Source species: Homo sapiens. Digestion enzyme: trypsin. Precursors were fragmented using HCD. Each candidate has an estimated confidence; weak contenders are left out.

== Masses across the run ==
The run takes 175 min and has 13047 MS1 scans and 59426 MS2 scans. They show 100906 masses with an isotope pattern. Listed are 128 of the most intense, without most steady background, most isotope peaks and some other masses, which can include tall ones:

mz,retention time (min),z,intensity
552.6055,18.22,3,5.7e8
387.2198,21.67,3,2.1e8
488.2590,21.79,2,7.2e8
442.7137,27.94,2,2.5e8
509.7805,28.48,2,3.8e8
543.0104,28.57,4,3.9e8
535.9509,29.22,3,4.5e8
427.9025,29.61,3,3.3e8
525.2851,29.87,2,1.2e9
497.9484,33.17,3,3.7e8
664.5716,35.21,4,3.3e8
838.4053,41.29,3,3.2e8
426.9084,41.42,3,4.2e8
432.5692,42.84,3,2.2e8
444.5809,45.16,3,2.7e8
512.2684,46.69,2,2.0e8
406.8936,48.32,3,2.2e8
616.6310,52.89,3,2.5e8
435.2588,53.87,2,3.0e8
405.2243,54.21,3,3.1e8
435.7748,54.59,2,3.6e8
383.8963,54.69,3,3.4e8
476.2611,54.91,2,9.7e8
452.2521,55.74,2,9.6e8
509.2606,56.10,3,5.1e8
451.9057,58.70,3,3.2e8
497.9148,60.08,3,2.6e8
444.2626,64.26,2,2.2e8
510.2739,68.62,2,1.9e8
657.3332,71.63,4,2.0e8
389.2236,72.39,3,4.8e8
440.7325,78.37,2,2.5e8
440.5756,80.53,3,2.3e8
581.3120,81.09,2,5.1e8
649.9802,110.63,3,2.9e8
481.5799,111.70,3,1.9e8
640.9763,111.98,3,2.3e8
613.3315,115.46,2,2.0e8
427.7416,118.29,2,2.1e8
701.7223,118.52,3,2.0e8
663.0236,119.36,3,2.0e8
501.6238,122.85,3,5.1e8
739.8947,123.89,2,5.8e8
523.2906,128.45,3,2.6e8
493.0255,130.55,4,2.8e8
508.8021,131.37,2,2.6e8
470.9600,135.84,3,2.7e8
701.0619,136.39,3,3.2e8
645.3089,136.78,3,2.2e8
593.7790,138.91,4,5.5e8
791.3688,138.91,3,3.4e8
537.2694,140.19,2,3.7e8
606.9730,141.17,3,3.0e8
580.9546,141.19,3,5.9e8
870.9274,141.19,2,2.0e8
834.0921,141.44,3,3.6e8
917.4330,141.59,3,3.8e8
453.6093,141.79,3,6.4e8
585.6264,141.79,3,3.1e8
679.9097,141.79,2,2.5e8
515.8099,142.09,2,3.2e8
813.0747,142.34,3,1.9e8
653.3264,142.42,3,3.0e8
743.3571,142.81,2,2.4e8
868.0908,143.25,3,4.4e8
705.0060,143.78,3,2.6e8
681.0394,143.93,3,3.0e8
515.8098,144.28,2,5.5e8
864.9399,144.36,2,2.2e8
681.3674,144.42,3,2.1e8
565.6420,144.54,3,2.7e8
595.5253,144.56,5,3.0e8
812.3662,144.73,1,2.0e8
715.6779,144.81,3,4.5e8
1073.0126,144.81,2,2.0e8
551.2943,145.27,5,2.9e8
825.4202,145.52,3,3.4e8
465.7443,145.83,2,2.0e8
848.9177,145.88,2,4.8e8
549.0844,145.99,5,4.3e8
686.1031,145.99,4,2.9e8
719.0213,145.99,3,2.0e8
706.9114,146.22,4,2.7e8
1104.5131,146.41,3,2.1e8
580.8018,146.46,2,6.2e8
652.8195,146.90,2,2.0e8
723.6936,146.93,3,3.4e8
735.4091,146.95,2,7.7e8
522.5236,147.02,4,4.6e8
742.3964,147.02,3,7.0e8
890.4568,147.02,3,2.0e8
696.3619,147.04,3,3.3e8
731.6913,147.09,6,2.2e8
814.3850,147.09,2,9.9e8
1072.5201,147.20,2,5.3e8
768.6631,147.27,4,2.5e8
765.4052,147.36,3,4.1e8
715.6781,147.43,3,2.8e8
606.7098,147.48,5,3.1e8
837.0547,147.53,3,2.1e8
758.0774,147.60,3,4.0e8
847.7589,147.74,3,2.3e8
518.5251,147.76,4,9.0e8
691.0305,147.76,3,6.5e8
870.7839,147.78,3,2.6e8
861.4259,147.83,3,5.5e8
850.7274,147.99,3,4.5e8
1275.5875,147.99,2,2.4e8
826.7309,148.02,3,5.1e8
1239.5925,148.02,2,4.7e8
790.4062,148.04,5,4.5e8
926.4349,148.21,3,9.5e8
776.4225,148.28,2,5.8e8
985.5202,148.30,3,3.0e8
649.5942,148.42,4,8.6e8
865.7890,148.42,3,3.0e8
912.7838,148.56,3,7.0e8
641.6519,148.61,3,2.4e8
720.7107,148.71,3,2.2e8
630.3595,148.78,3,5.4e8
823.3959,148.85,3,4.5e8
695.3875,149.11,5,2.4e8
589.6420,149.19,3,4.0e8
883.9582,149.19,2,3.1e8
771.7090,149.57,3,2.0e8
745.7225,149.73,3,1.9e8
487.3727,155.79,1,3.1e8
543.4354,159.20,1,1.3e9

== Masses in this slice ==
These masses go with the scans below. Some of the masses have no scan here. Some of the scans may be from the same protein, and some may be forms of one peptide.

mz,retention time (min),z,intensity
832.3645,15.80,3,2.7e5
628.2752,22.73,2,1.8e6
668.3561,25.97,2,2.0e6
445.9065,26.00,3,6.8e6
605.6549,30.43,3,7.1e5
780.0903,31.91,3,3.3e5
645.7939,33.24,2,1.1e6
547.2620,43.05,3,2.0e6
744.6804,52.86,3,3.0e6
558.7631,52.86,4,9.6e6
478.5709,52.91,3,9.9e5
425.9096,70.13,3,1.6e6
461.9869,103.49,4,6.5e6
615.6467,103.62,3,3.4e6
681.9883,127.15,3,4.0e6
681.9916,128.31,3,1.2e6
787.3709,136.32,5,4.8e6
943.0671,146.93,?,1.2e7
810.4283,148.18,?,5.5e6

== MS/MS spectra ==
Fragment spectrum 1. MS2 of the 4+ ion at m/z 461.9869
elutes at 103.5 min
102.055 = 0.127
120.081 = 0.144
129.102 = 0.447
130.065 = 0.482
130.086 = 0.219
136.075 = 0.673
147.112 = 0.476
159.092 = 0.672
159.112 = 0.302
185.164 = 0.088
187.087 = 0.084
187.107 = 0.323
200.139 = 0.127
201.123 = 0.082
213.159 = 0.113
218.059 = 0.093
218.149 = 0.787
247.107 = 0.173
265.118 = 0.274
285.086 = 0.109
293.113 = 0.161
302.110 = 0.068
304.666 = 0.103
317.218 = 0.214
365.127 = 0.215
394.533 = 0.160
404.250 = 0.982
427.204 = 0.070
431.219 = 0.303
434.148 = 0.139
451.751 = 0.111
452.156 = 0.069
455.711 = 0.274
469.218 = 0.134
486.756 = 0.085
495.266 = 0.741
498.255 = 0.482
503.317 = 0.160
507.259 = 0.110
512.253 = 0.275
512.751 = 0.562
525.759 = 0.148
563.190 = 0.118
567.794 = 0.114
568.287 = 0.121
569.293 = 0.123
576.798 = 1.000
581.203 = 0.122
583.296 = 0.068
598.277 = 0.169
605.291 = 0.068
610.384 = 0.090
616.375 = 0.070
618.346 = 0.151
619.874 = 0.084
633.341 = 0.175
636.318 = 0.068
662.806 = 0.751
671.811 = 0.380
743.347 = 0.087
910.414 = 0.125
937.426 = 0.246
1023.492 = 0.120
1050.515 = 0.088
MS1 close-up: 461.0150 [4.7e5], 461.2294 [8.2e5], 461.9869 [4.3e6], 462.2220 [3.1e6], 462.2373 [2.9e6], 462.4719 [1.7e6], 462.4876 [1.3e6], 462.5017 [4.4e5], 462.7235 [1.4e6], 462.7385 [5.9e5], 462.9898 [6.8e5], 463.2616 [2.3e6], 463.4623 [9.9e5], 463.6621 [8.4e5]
Ranking:
* EYIGHRDGIWDVSVAK | 90%
Annotated peaks: 102.055: a1+, 129.102: y1-H2O+, 130.086: y1-NH3+, 136.075: imm Y, 147.112: y1+, 159.092: imm W, 159.112: y3++, 187.107: internal VS, 200.139: y2-H2O+, 201.123: y2-NH3+, 218.149: y2+, 265.118: a2+, 293.113: b2+, 317.218: y3+, 404.250: y4+, 427.204: b7-H2O++, 455.711: b8-H2O++, 503.317: y5+, 512.253: b9-H2O++, 605.291: b10-H2O++, 618.346: y6+, 662.806: b11-H2O++, 671.811: b11++, 910.414: b8-H2O+, 1023.492: b9-H2O+

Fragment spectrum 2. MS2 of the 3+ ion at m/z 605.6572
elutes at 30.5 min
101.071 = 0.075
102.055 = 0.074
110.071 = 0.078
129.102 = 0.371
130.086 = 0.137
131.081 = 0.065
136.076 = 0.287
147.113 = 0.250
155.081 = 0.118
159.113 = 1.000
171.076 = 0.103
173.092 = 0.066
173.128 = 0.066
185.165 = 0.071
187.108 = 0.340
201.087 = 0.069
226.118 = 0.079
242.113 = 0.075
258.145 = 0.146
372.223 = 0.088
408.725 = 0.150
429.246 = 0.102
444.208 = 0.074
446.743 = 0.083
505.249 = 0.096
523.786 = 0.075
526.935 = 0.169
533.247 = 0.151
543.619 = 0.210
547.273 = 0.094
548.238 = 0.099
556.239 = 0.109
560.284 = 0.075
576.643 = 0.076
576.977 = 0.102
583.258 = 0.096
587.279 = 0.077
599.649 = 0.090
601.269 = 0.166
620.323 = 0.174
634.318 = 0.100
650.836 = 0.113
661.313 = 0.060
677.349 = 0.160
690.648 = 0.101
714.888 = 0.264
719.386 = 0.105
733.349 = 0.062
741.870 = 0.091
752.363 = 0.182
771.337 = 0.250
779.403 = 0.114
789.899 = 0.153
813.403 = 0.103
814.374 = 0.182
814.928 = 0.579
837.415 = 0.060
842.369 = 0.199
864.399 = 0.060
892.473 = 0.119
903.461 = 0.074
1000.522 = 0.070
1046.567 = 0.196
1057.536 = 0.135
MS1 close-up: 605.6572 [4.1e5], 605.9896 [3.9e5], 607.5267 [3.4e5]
Ranking:
* SVAEKN(deam)KGPSPVSSEGIK | 90%
Annotated peaks: 102.055: imm E, 129.102: y1-H2O+, 130.086: y1-NH3+, 147.113: y1+, 159.113: y3++, 187.108: b2+, 242.113: internal GPS, 258.145: b3+, 372.223: internal KN(deam)K, 408.725: y8++, 429.246: internal KN(deam)KG, 444.208: internal AEKN(deam), 543.619: y16+++, 576.643: y17+++, 576.977: y17+++ iso1, 599.649: prec-H2O+++, 620.323: y6+, 650.836: y13++, 714.888: y14++, 719.386: y7+, 779.403: y15++, 814.928: y16++, 903.461: y9+, 1000.522: y10+, 1057.536: y11+

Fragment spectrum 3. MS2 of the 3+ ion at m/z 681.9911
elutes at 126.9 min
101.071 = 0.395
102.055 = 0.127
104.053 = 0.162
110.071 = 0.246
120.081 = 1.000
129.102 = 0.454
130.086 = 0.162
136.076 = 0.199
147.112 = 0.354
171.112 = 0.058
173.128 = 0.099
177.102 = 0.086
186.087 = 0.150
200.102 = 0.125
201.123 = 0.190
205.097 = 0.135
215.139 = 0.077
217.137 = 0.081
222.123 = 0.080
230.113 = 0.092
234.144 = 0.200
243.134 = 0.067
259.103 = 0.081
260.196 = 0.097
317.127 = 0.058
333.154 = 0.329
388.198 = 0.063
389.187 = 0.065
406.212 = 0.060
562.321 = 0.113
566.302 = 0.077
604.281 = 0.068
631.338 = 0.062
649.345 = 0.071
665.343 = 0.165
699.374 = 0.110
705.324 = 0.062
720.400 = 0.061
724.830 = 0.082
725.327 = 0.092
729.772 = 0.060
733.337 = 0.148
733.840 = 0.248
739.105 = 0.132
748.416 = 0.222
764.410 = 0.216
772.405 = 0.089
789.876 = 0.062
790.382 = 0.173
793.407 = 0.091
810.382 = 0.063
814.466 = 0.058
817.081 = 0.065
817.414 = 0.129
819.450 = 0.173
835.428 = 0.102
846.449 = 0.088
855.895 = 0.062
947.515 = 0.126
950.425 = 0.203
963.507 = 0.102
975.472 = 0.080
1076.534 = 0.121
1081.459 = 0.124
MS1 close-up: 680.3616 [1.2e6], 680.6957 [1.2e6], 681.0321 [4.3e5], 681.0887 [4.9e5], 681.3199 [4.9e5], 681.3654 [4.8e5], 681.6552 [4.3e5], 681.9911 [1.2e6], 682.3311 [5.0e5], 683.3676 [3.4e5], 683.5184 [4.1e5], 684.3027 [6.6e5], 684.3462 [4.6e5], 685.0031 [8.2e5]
Ranking:
* MRIFTVAQM(ox)DDNSIQMK | 95%
Annotated peaks: 101.071: imm Q, 104.053: imm M, 120.081: imm F, 129.102: y1-H2O+, 130.086: y1-NH3+, 147.112: y1+, 201.123: b3++, 388.198: y3-H2O+, 389.187: y3-NH3+, 406.212: y3+, 631.338: b5-H2O+, 649.345: b5+, 748.416: b6+, 819.450: b7+, 947.515: b8+, 950.425: y8+, 1076.534: b9-H2O+

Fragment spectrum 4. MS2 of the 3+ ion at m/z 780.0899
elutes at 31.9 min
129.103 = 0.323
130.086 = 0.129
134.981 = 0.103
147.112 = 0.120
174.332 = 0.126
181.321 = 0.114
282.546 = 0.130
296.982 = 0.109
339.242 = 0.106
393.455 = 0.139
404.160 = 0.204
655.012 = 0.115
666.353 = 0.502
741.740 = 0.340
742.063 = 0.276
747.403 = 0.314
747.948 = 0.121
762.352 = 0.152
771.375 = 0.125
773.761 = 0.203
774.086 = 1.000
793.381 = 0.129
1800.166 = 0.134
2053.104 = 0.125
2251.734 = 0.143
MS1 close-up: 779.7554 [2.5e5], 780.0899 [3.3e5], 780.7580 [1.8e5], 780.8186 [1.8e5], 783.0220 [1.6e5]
Ranking: no confident match

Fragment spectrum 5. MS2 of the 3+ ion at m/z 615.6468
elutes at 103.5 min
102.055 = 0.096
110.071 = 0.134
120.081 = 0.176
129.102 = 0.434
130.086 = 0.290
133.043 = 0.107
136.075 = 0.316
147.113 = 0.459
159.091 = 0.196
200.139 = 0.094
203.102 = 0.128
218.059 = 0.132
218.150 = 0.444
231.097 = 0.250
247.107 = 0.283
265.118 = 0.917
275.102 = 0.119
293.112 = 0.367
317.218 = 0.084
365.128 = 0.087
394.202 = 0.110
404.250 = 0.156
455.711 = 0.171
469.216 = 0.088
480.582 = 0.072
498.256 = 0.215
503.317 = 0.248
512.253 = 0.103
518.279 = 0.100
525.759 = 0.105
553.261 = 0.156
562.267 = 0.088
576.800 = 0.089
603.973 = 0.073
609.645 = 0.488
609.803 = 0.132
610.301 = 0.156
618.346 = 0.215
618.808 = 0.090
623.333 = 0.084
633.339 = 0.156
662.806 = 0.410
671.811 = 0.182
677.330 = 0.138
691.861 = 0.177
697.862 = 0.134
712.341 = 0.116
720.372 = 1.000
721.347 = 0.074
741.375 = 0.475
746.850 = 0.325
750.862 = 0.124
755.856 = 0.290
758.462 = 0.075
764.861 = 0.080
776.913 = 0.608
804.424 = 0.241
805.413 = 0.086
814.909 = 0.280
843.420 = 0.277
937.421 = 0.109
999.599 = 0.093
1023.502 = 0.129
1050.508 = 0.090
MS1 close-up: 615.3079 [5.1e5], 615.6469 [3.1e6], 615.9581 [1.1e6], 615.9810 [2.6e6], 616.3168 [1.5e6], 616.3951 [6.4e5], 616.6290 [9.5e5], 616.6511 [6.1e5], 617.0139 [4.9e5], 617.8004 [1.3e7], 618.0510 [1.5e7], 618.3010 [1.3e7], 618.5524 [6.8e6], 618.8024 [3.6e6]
The same neutral mass as scan 1, at another charge and at about the same time. The peaks in common include scan 1's b2+, b11++, y1+, y2+, y3+, y4+, y5+ and y6+.
Ranking:
* EYIGHRDGIWDVSVAK | 99%
Annotated peaks: 102.055: a1+, 110.071: imm H, 129.102: y1-H2O+, 130.086: y1-NH3+, 136.075: imm Y, 147.113: y1+, 159.091: imm W, 200.139: y2-H2O+, 218.150: y2+, 265.118: a2+, 275.102: b2-H2O+, 293.112: b2+, 317.218: y3+, 394.202: y7-NH3++, 404.250: y4+, 455.711: b8-H2O++, 480.582: y13+++, 503.317: y5+, 512.253: b9-H2O++, 518.279: y14+++, 609.645: prec-H2O+++, 618.346: y6+, 623.333: y11++, 662.806: b11-H2O++, 671.811: b11++, 691.861: y12++, 712.341: b12-H2O++, 720.372: y13++, 721.347: b12++, 755.856: b13-H2O++, 764.861: b13++, 776.913: y14++, 804.424: y7+, 1023.502: b9-H2O+

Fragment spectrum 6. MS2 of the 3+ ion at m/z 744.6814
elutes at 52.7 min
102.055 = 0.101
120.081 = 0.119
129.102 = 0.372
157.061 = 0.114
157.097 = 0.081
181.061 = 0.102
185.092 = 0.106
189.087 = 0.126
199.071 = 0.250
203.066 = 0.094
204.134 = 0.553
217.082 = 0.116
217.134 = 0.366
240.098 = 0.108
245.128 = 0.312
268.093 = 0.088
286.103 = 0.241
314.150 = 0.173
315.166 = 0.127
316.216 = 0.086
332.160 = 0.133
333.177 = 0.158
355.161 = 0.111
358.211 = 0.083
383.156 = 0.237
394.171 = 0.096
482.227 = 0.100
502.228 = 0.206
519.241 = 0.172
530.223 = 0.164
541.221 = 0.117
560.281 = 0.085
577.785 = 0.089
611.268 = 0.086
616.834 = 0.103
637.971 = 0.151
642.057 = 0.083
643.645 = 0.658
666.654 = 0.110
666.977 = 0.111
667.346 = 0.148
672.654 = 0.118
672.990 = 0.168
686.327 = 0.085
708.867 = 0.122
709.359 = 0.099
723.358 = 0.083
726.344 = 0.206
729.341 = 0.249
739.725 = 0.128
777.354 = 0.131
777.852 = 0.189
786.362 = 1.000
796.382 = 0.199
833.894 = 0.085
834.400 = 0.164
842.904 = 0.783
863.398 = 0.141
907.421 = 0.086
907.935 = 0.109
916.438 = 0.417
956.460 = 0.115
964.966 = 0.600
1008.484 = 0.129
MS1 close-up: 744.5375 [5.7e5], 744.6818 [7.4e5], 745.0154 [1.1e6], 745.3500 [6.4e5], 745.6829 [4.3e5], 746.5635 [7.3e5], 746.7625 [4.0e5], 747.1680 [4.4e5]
Ranking:
* ESSPFINSTDTEKGKEYDGK | 99%
Annotated peaks: 102.055: a1+, 120.081: imm F, 129.102: y1-H2O+, 157.097: internal SP-CO, 185.092: internal SP, 189.087: a2+, 199.071: b2-H2O+, 204.134: y2+, 217.082: b2+, 217.134: internal PF-CO, 245.128: internal PF, 286.103: b3-H2O+, 314.150: internal SPF-H2O, 315.166: internal INS, 332.160: internal SPF, 358.211: internal PFI, 383.156: b4-H2O+, 482.227: y4+, 530.223: b5-H2O+, 577.785: y10++, 611.268: y5+, 643.645: y17+++, 672.654: y18+++, 672.990: y18+++ iso1, 729.341: y13++, 777.354: y14-H2O++, 777.852: y14-NH3++, 786.362: y14++, 796.382: y7+, 833.894: y15-H2O++, 834.400: y15-H2O++ iso1, 842.904: y15++, 916.438: y16++, 956.460: y17-NH3++, 964.966: y17++, 1008.484: y18++

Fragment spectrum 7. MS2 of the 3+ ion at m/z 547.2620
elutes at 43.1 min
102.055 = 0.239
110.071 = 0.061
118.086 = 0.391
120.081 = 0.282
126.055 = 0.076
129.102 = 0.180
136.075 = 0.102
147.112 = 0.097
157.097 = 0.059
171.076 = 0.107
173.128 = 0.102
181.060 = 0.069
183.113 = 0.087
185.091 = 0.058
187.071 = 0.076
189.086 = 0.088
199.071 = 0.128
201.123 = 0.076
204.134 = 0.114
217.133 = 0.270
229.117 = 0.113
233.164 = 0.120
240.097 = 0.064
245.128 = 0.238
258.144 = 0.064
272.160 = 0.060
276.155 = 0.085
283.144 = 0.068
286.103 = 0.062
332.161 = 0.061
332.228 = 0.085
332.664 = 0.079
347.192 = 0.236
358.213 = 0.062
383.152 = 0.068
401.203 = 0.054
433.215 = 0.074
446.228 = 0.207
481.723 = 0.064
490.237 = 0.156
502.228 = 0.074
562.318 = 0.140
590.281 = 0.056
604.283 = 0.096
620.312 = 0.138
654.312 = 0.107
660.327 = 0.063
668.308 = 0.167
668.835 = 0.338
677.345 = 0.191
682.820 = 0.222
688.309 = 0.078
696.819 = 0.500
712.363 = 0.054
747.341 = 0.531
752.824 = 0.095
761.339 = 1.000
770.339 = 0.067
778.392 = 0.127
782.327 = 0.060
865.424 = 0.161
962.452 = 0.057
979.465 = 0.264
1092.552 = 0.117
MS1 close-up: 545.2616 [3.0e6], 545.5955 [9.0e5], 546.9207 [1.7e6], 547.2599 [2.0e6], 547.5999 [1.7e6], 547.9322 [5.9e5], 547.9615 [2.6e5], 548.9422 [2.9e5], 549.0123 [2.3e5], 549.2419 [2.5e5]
Compared with scan 6, the neutral mass is about 592.26 Da lighter. Shared peaks include scan 6's y2+. Moved by the same mass, divided by the ion's charge: that scan's y13++ to 433.215 (y8++ here), y14++ to 490.237 (y9++ here), y16++ to 620.312 (y11++ here), y17++ to 668.835 (y12++ here), y17+++ to 446.228 (y12+++ here).
Ranking:
* ESSPFINSTDTEKGK | 99%
Annotated peaks: 102.055: a1+, 120.081: imm F, 129.102: y1-H2O+, 147.112: y1+, 189.086: a2+, 199.071: b2-H2O+, 204.134: y2+, 286.103: b3-H2O+, 332.161: internal SPF, 332.228: y3+, 358.213: internal PFI, 383.152: b4-H2O+, 433.215: y8++, 446.228: y12+++, 481.723: y9-NH3++, 490.237: y9++, 562.318: y5+, 620.312: y11++, 668.835: y12++, 677.345: y6+, 747.341: b14++, 778.392: y7+, 865.424: y8+, 979.465: y9+, 1092.552: y10+

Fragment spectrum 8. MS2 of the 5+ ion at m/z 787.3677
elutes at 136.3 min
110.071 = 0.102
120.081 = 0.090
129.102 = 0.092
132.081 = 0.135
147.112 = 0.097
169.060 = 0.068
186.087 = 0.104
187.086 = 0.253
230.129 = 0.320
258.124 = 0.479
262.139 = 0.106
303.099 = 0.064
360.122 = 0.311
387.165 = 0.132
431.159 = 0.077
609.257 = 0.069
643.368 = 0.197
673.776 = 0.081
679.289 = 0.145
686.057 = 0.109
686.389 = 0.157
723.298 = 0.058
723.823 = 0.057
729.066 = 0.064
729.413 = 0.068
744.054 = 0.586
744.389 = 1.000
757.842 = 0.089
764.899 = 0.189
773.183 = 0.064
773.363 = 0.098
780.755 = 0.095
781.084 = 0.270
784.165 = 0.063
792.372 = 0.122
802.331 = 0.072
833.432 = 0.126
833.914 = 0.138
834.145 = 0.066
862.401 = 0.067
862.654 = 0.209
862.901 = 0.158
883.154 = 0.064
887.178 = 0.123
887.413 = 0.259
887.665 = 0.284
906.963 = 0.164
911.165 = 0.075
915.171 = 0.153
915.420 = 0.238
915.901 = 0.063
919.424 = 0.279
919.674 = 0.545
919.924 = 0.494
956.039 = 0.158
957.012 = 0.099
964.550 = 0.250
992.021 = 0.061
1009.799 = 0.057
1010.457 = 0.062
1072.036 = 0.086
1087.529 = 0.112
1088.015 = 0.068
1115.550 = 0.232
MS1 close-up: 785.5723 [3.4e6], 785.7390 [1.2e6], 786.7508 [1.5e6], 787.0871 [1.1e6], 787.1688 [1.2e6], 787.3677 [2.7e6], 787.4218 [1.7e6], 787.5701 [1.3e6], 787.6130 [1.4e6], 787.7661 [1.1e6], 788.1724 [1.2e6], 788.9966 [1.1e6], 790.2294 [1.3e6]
Ranking:
* AWEVDTC(cam)RGHYNNVSC(cam)AVFHPRQELILSNSEDK via the M+1 peak | 70%
* AWEVDTC(cam)RGHYN(deam)NVSC(cam)AVFHPRQELILSNSEDK | 5%
* AWEVDTC(cam)RGHYNN(deam)VSC(cam)AVFHPRQELILSNSEDK | 5%
* AWEVDTC(cam)R(cit)GHYNNVSC(cam)AVFHPRQELILSNSEDK | 5%
Annotated peaks (top candidate): 110.071: imm H, 120.081: imm F, 129.102: y1-H2O+, 147.112: y1+, 187.086: y3-H2O++, 230.129: a2+, 258.124: b2+, 262.139: y2+, 387.165: b3+, 679.289: y6+, 764.899: y13++, 792.372: y7+, 802.331: b13++, 833.432: y14++, 906.963: y15++, 992.021: y17++, 1009.799: b25+++, 1072.036: y18++, 1115.550: y19++

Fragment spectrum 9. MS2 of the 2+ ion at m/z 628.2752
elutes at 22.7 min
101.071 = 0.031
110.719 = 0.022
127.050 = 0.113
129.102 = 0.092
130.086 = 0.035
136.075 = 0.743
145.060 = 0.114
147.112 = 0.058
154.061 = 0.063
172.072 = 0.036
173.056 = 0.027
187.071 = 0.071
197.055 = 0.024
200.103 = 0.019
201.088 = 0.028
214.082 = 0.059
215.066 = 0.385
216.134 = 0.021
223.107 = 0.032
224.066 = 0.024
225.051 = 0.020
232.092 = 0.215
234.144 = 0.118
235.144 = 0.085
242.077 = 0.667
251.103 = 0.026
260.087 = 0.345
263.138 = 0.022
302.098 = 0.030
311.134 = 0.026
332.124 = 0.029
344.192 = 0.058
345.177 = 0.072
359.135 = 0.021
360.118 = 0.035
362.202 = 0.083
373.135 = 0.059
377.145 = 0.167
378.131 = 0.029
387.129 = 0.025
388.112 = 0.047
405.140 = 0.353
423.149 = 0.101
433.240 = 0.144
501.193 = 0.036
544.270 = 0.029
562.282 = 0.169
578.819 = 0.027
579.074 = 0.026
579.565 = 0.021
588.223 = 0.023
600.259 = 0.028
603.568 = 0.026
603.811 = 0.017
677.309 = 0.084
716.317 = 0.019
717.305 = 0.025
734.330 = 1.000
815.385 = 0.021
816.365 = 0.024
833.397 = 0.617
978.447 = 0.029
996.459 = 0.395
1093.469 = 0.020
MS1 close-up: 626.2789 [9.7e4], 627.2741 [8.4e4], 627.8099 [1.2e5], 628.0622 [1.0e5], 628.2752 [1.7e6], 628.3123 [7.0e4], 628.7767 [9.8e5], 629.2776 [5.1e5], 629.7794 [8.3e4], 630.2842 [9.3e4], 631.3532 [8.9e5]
Ranking: no peptide assigned

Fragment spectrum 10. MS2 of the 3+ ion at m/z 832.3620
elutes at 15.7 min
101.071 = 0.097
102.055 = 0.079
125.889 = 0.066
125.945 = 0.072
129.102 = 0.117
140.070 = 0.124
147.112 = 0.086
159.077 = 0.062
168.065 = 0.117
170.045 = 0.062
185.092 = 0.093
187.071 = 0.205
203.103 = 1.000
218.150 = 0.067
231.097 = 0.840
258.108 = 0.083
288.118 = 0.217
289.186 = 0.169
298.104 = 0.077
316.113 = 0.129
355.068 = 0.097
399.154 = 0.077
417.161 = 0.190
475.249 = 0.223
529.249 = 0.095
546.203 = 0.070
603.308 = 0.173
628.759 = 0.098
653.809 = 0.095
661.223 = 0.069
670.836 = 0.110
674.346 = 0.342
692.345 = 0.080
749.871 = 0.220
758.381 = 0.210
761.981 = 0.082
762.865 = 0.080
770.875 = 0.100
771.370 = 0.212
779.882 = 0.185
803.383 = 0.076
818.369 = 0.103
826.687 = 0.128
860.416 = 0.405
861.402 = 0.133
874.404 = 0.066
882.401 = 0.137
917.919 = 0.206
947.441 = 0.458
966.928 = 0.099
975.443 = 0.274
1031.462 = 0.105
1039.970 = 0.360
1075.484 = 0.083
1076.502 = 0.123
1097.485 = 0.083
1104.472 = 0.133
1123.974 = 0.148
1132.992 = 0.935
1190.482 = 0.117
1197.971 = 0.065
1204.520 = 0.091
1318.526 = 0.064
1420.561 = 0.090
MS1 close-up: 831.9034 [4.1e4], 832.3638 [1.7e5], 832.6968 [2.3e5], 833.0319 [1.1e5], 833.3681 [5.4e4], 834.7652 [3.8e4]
Ranking:
* TEGEEDAQRSSTEQSGEAQGEAAK | 99%
Annotated peaks: 101.071: imm Q, 102.055: imm E, 129.102: y1-H2O+, 147.112: y1+, 159.077: internal EG-CO, 187.071: internal EG, 203.103: a2+, 218.150: y2+, 231.097: b2+, 258.108: internal EQ, 288.118: b3+, 289.186: y3+, 298.104: internal EGE-H2O, 316.113: internal EGE, 399.154: b4-H2O+, 417.161: b4+, 475.249: y5+, 529.249: y11-H2O++, 546.203: b5+, 603.308: y6+, 661.223: b6+, 674.346: y7+, 803.383: y8+, 818.369: y16++, 826.687: prec-NH3+++, 860.416: y9+, 882.401: y17++, 917.919: y18++, 947.441: y10+, 966.928: y19-NH3++, 975.443: y19++, 1031.462: y20-NH3++, 1039.970: y20++, 1075.484: y11+, 1104.472: y21++, 1123.974: y22-H2O++, 1132.992: y22++, 1190.482: b11+, 1204.520: y12+, 1420.561: b13+

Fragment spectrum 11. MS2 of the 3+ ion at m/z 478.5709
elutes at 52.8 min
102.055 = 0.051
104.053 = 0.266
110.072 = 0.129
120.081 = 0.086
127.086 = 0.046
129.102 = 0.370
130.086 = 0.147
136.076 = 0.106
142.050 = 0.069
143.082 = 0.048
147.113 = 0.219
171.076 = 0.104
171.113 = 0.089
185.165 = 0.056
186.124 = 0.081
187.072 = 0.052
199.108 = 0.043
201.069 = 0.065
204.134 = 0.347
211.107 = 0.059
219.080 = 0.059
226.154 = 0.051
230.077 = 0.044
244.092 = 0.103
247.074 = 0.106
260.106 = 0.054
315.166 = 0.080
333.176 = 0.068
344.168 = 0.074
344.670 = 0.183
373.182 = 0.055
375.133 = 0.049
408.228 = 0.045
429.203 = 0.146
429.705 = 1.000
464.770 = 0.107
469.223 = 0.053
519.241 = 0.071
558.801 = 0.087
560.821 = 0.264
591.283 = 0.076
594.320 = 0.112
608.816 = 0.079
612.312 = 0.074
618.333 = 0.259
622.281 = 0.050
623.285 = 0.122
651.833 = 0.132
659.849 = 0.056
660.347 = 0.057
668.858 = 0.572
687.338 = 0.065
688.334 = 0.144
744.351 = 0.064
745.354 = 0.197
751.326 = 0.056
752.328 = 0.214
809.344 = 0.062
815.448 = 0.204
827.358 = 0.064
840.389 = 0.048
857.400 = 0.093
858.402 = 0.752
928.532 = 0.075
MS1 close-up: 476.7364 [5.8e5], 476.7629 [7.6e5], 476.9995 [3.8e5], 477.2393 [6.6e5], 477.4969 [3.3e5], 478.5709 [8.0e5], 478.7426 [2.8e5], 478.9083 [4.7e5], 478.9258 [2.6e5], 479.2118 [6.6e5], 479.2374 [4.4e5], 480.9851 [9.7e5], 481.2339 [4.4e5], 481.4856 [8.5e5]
Ranking:
* MDAGMIGNQVNRK | 99%
Annotated peaks: 104.053: imm M, 129.102: y1-H2O+, 130.086: y1-NH3+, 147.113: y1+, 219.080: a2+, 247.074: b2+, 375.133: b4+, 408.228: y7++, 464.770: y8++, 558.801: y10++, 594.320: y11++, 651.833: y12++, 815.448: y7+, 928.532: y8+

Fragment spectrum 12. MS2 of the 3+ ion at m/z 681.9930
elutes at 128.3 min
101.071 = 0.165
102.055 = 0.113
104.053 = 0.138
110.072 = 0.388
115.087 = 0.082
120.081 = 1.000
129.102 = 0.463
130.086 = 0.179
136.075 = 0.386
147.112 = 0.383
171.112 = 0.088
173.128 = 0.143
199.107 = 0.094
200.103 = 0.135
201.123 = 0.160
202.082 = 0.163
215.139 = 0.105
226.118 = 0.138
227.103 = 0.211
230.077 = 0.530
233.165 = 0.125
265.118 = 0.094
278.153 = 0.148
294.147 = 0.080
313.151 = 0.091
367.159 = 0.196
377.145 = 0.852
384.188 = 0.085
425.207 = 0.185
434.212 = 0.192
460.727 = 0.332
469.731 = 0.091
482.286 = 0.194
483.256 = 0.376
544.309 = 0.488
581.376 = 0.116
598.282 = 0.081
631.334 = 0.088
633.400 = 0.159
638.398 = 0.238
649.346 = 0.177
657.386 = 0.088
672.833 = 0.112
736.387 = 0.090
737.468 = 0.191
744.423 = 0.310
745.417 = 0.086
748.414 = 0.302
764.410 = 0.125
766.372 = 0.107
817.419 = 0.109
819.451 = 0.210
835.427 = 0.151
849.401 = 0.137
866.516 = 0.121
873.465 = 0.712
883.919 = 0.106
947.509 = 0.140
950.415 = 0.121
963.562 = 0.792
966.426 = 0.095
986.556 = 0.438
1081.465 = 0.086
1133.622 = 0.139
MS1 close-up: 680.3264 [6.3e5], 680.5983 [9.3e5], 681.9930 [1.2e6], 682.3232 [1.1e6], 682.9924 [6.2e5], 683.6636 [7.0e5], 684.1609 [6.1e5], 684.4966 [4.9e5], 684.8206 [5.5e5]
Same precursor as scan 3. The peaks in common include scan 3's b3++, b5+, b6+, b7+, b8+, y1+ and y8+.
Ranking:
* MRIFTVAQM(ox)DDNSIQMK | 90%
* MRIFTVAQMDDNSIQM(ox)K | 10%
Same sequence; the site is what is uncertain.
Annotated peaks (top candidate): 101.071: imm Q, 104.053: imm M, 120.081: imm F, 129.102: y1-H2O+, 130.086: y1-NH3+, 147.112: y1+, 201.123: b3++, 278.153: y2+, 631.334: b5-H2O+, 649.346: b5+, 748.414: b6+, 819.451: b7+, 883.919: b15++, 947.509: b8+, 950.415: y8+

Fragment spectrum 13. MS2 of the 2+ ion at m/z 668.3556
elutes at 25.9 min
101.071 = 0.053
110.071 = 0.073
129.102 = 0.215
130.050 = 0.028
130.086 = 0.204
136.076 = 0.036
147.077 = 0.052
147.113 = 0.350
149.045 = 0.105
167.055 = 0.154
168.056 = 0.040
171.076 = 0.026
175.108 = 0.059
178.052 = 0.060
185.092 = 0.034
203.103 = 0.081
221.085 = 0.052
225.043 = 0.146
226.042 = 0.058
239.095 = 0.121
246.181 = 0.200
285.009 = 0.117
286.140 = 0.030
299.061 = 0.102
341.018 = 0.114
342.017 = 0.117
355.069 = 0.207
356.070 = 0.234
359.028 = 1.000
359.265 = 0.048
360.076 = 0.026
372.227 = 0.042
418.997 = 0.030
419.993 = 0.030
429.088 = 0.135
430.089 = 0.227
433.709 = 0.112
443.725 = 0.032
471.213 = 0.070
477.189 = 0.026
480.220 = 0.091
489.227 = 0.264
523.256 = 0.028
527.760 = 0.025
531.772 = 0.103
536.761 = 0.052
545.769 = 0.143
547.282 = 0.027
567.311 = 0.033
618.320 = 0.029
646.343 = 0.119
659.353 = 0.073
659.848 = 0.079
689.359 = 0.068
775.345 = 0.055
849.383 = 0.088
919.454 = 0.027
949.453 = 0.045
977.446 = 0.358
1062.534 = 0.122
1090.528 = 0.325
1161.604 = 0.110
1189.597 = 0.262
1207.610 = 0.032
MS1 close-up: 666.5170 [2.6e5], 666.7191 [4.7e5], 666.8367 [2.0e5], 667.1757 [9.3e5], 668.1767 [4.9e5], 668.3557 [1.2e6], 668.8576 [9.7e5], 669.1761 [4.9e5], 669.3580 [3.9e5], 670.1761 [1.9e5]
Ranking:
* TTTSRAAC(cam)QLVK | 99%
Annotated peaks: 101.071: imm Q, 129.102: y1-H2O+, 130.086: y1-NH3+, 147.113: y1+, 175.108: a2+, 185.092: b2-H2O+, 203.103: b2+, 246.181: y2+, 286.140: b3-H2O+, 359.265: y3+, 480.220: b9-H2O++, 489.227: b9++, 536.761: b10-H2O++, 545.769: b10++, 547.282: b5+, 567.311: y10++, 618.320: b6+, 659.353: prec-H2O++, 659.848: prec-NH3++, 689.359: b7+, 849.383: b8+, 949.453: a9+, 977.446: b9+, 1062.534: a10+, 1090.528: b10+, 1161.604: a11+, 1189.597: b11+

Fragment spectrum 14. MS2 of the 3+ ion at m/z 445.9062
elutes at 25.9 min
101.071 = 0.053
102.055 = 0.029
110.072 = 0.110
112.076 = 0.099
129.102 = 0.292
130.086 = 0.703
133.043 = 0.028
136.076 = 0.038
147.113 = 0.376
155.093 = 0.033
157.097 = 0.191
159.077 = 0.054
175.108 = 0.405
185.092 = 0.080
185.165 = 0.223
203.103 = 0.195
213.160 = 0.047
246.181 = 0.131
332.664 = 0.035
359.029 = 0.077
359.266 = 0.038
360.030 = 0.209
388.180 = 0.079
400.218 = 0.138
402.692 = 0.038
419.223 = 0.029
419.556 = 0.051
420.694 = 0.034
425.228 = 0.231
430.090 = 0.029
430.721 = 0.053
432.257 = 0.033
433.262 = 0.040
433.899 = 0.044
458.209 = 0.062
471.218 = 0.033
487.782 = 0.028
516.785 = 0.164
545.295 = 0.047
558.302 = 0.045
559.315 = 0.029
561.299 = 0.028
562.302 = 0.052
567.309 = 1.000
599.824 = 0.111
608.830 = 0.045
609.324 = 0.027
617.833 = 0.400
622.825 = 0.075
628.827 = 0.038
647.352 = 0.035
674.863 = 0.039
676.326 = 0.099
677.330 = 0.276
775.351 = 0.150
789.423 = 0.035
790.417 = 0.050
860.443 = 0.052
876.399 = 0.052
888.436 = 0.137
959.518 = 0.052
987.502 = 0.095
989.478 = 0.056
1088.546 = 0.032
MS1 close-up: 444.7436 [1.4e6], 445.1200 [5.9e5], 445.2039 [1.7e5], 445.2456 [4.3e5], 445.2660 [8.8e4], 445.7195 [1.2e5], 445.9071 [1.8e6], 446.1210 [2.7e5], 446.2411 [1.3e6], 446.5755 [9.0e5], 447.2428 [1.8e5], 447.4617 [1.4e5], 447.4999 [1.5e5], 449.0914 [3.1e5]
Same neutral mass as scan 13, in a different charge state and at about the same time. Recurring here: that scan's b2+, y1+, y2+, y3+ and y10++.
Ranking:
* TTTSRAAC(cam)QLVK | 99%
Annotated peaks: 101.071: imm Q, 129.102: y1-H2O+, 130.086: y1-NH3+, 133.043: imm C(cam), 147.113: y1+, 175.108: a2+, 185.092: b2-H2O+, 185.165: internal LV-CO, 203.103: b2+, 213.160: internal LV, 246.181: y2+, 359.266: y3+, 516.785: y9++, 558.302: y10-H2O++, 567.309: y10++, 608.830: y11-H2O++, 609.324: y11-NH3++, 617.833: y11++, 647.352: y5+, 789.423: y7+

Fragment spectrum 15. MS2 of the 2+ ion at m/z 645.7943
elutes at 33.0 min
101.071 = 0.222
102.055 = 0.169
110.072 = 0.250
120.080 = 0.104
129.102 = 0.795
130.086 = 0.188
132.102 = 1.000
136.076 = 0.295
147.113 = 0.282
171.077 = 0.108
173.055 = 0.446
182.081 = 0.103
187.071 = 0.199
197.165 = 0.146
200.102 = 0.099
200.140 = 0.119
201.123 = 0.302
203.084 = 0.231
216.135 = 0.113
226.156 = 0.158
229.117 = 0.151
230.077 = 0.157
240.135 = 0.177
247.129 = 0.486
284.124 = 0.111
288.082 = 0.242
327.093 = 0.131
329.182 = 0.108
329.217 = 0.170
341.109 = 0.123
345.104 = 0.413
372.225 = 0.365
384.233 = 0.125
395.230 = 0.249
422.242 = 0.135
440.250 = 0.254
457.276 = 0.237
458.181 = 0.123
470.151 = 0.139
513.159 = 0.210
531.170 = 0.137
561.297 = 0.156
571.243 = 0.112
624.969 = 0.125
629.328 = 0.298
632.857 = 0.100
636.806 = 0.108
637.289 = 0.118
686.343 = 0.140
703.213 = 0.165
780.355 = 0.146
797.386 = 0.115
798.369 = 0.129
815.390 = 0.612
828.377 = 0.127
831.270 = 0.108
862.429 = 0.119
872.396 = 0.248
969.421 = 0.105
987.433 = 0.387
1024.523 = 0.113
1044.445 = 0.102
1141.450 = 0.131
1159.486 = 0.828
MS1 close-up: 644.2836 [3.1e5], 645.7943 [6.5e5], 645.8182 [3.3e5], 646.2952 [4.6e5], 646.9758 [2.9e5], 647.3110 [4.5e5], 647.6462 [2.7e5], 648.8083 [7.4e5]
Ranking:
* KSIQGDGEGDGDL | 99%
Annotated peaks: 101.071: imm Q, 102.055: imm E, 132.102: y1+, 173.055: internal GD, 187.071: internal GE, 201.123: internal SI, 216.135: b2+, 229.117: y2-H2O+, 230.077: internal GDG, 247.129: y2+, 288.082: internal DGD, 329.182: internal SIQ, 329.217: b3+, 345.104: internal GDGD, 440.250: b4-NH3+, 457.276: b4+, 458.181: y5-H2O+, 571.243: b12-H2O++, 629.328: b6+, 637.289: prec-NH3++, 686.343: b7+, 797.386: b8-H2O+, 798.369: b8-NH3+, 815.390: b8+, 872.396: b9+, 969.421: b10-H2O+, 987.433: b10+, 1044.445: b11+, 1159.486: b12+

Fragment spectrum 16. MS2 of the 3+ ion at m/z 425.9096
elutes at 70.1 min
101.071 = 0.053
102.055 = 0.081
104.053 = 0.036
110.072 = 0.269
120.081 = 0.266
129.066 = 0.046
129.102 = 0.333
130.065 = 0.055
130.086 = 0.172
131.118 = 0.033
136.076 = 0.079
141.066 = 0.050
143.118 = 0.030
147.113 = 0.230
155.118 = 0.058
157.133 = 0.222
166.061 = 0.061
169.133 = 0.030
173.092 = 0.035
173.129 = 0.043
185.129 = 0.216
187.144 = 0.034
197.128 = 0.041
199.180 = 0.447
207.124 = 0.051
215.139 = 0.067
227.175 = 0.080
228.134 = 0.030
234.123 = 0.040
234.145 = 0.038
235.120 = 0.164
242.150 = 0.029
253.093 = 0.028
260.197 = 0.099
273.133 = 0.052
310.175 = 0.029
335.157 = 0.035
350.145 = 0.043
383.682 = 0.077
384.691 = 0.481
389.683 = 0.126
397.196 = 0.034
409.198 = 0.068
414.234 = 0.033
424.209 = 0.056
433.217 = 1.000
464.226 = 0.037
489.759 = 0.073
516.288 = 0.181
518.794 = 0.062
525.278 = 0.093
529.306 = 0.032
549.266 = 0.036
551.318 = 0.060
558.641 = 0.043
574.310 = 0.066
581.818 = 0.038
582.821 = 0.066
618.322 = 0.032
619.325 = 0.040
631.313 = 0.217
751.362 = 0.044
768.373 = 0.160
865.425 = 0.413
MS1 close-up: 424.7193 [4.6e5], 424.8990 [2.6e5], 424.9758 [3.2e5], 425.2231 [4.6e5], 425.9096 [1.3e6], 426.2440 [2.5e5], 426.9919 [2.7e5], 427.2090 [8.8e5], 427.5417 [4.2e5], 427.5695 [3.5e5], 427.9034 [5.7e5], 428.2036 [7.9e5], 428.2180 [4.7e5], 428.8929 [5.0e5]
Ranking:
* IIALPHDNRQV | 99%
Annotated peaks: 101.071: imm Q, 110.072: imm H, 157.133: internal IA-CO, 185.129: internal IA, 199.180: a2+, 207.124: internal PH-CO, 227.175: b2+, 228.134: y2-H2O+, 235.120: internal PH, 253.093: internal HD, 350.145: internal PHD, 384.691: y6++, 424.209: y7-H2O++, 433.217: y7++, 489.759: y8++, 516.288: y4+, 525.278: y9++, 581.818: y10++, 631.313: y5+, 768.373: y6+, 865.425: y7+

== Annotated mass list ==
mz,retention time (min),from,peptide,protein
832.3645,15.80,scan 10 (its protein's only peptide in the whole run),TEGEEDAQRSSTEQSGEAQGEAAK,PKIA (rests on one peptide)
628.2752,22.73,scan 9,unknown,-
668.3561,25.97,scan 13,TTTSRAAC(cam)QLVK,WDR37
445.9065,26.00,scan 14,TTTSRAAC(cam)QLVK,WDR37
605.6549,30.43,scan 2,SVAEKN(deam)KGPSPVSSEGIK,SLC12A5
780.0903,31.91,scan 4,unknown,-
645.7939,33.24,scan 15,KSIQGDGEGDGDL,NAPB
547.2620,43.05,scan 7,ESSPFINSTDTEKGK,SLC12A5
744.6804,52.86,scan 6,ESSPFINSTDTEKGKEYDGK,SLC12A5
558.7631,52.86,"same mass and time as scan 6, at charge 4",ESSPFINSTDTEKGKEYDGK,SLC12A5
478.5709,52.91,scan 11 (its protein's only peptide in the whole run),MDAGMIGNQVNRK,NAA35 (rests on one peptide)
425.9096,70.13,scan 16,IIALPHDNRQV,WDR37
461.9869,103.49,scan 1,EYIGHRDGIWDVSVAK,WDR37
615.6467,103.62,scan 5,EYIGHRDGIWDVSVAK,WDR37
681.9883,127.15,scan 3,MRIFTVAQM(ox)DDNSIQMK,SLC12A5 (or a close relative)
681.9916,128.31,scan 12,MRIFTVAQM(ox)DDNSIQMK (site uncertain),SLC12A5 (or a close relative)
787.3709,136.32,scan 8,AWEVDTC(cam)RGHYNNVSC(cam)AVFHPRQELILSNSEDK via the M+1 peak (modification uncertain),COPA
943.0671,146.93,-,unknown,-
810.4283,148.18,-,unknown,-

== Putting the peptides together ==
- Scans 1, 5, 13, 14 and 16: 3 peptides of WD repeat-containing protein 37 (WDR37, Q9Y2I8). These scans cover residues 139-166 and 422-432 of its 494 residues.
- Scans 2, 3, 6, 7 and 12: 4 peptides of Solute carrier family 12 member 5 (SLC12A5, Q9H2X9). These scans cover residues 47-66, 879-895 and 1036-1053 of its 1139 residues. 1 of the peptides could also come from a close relative.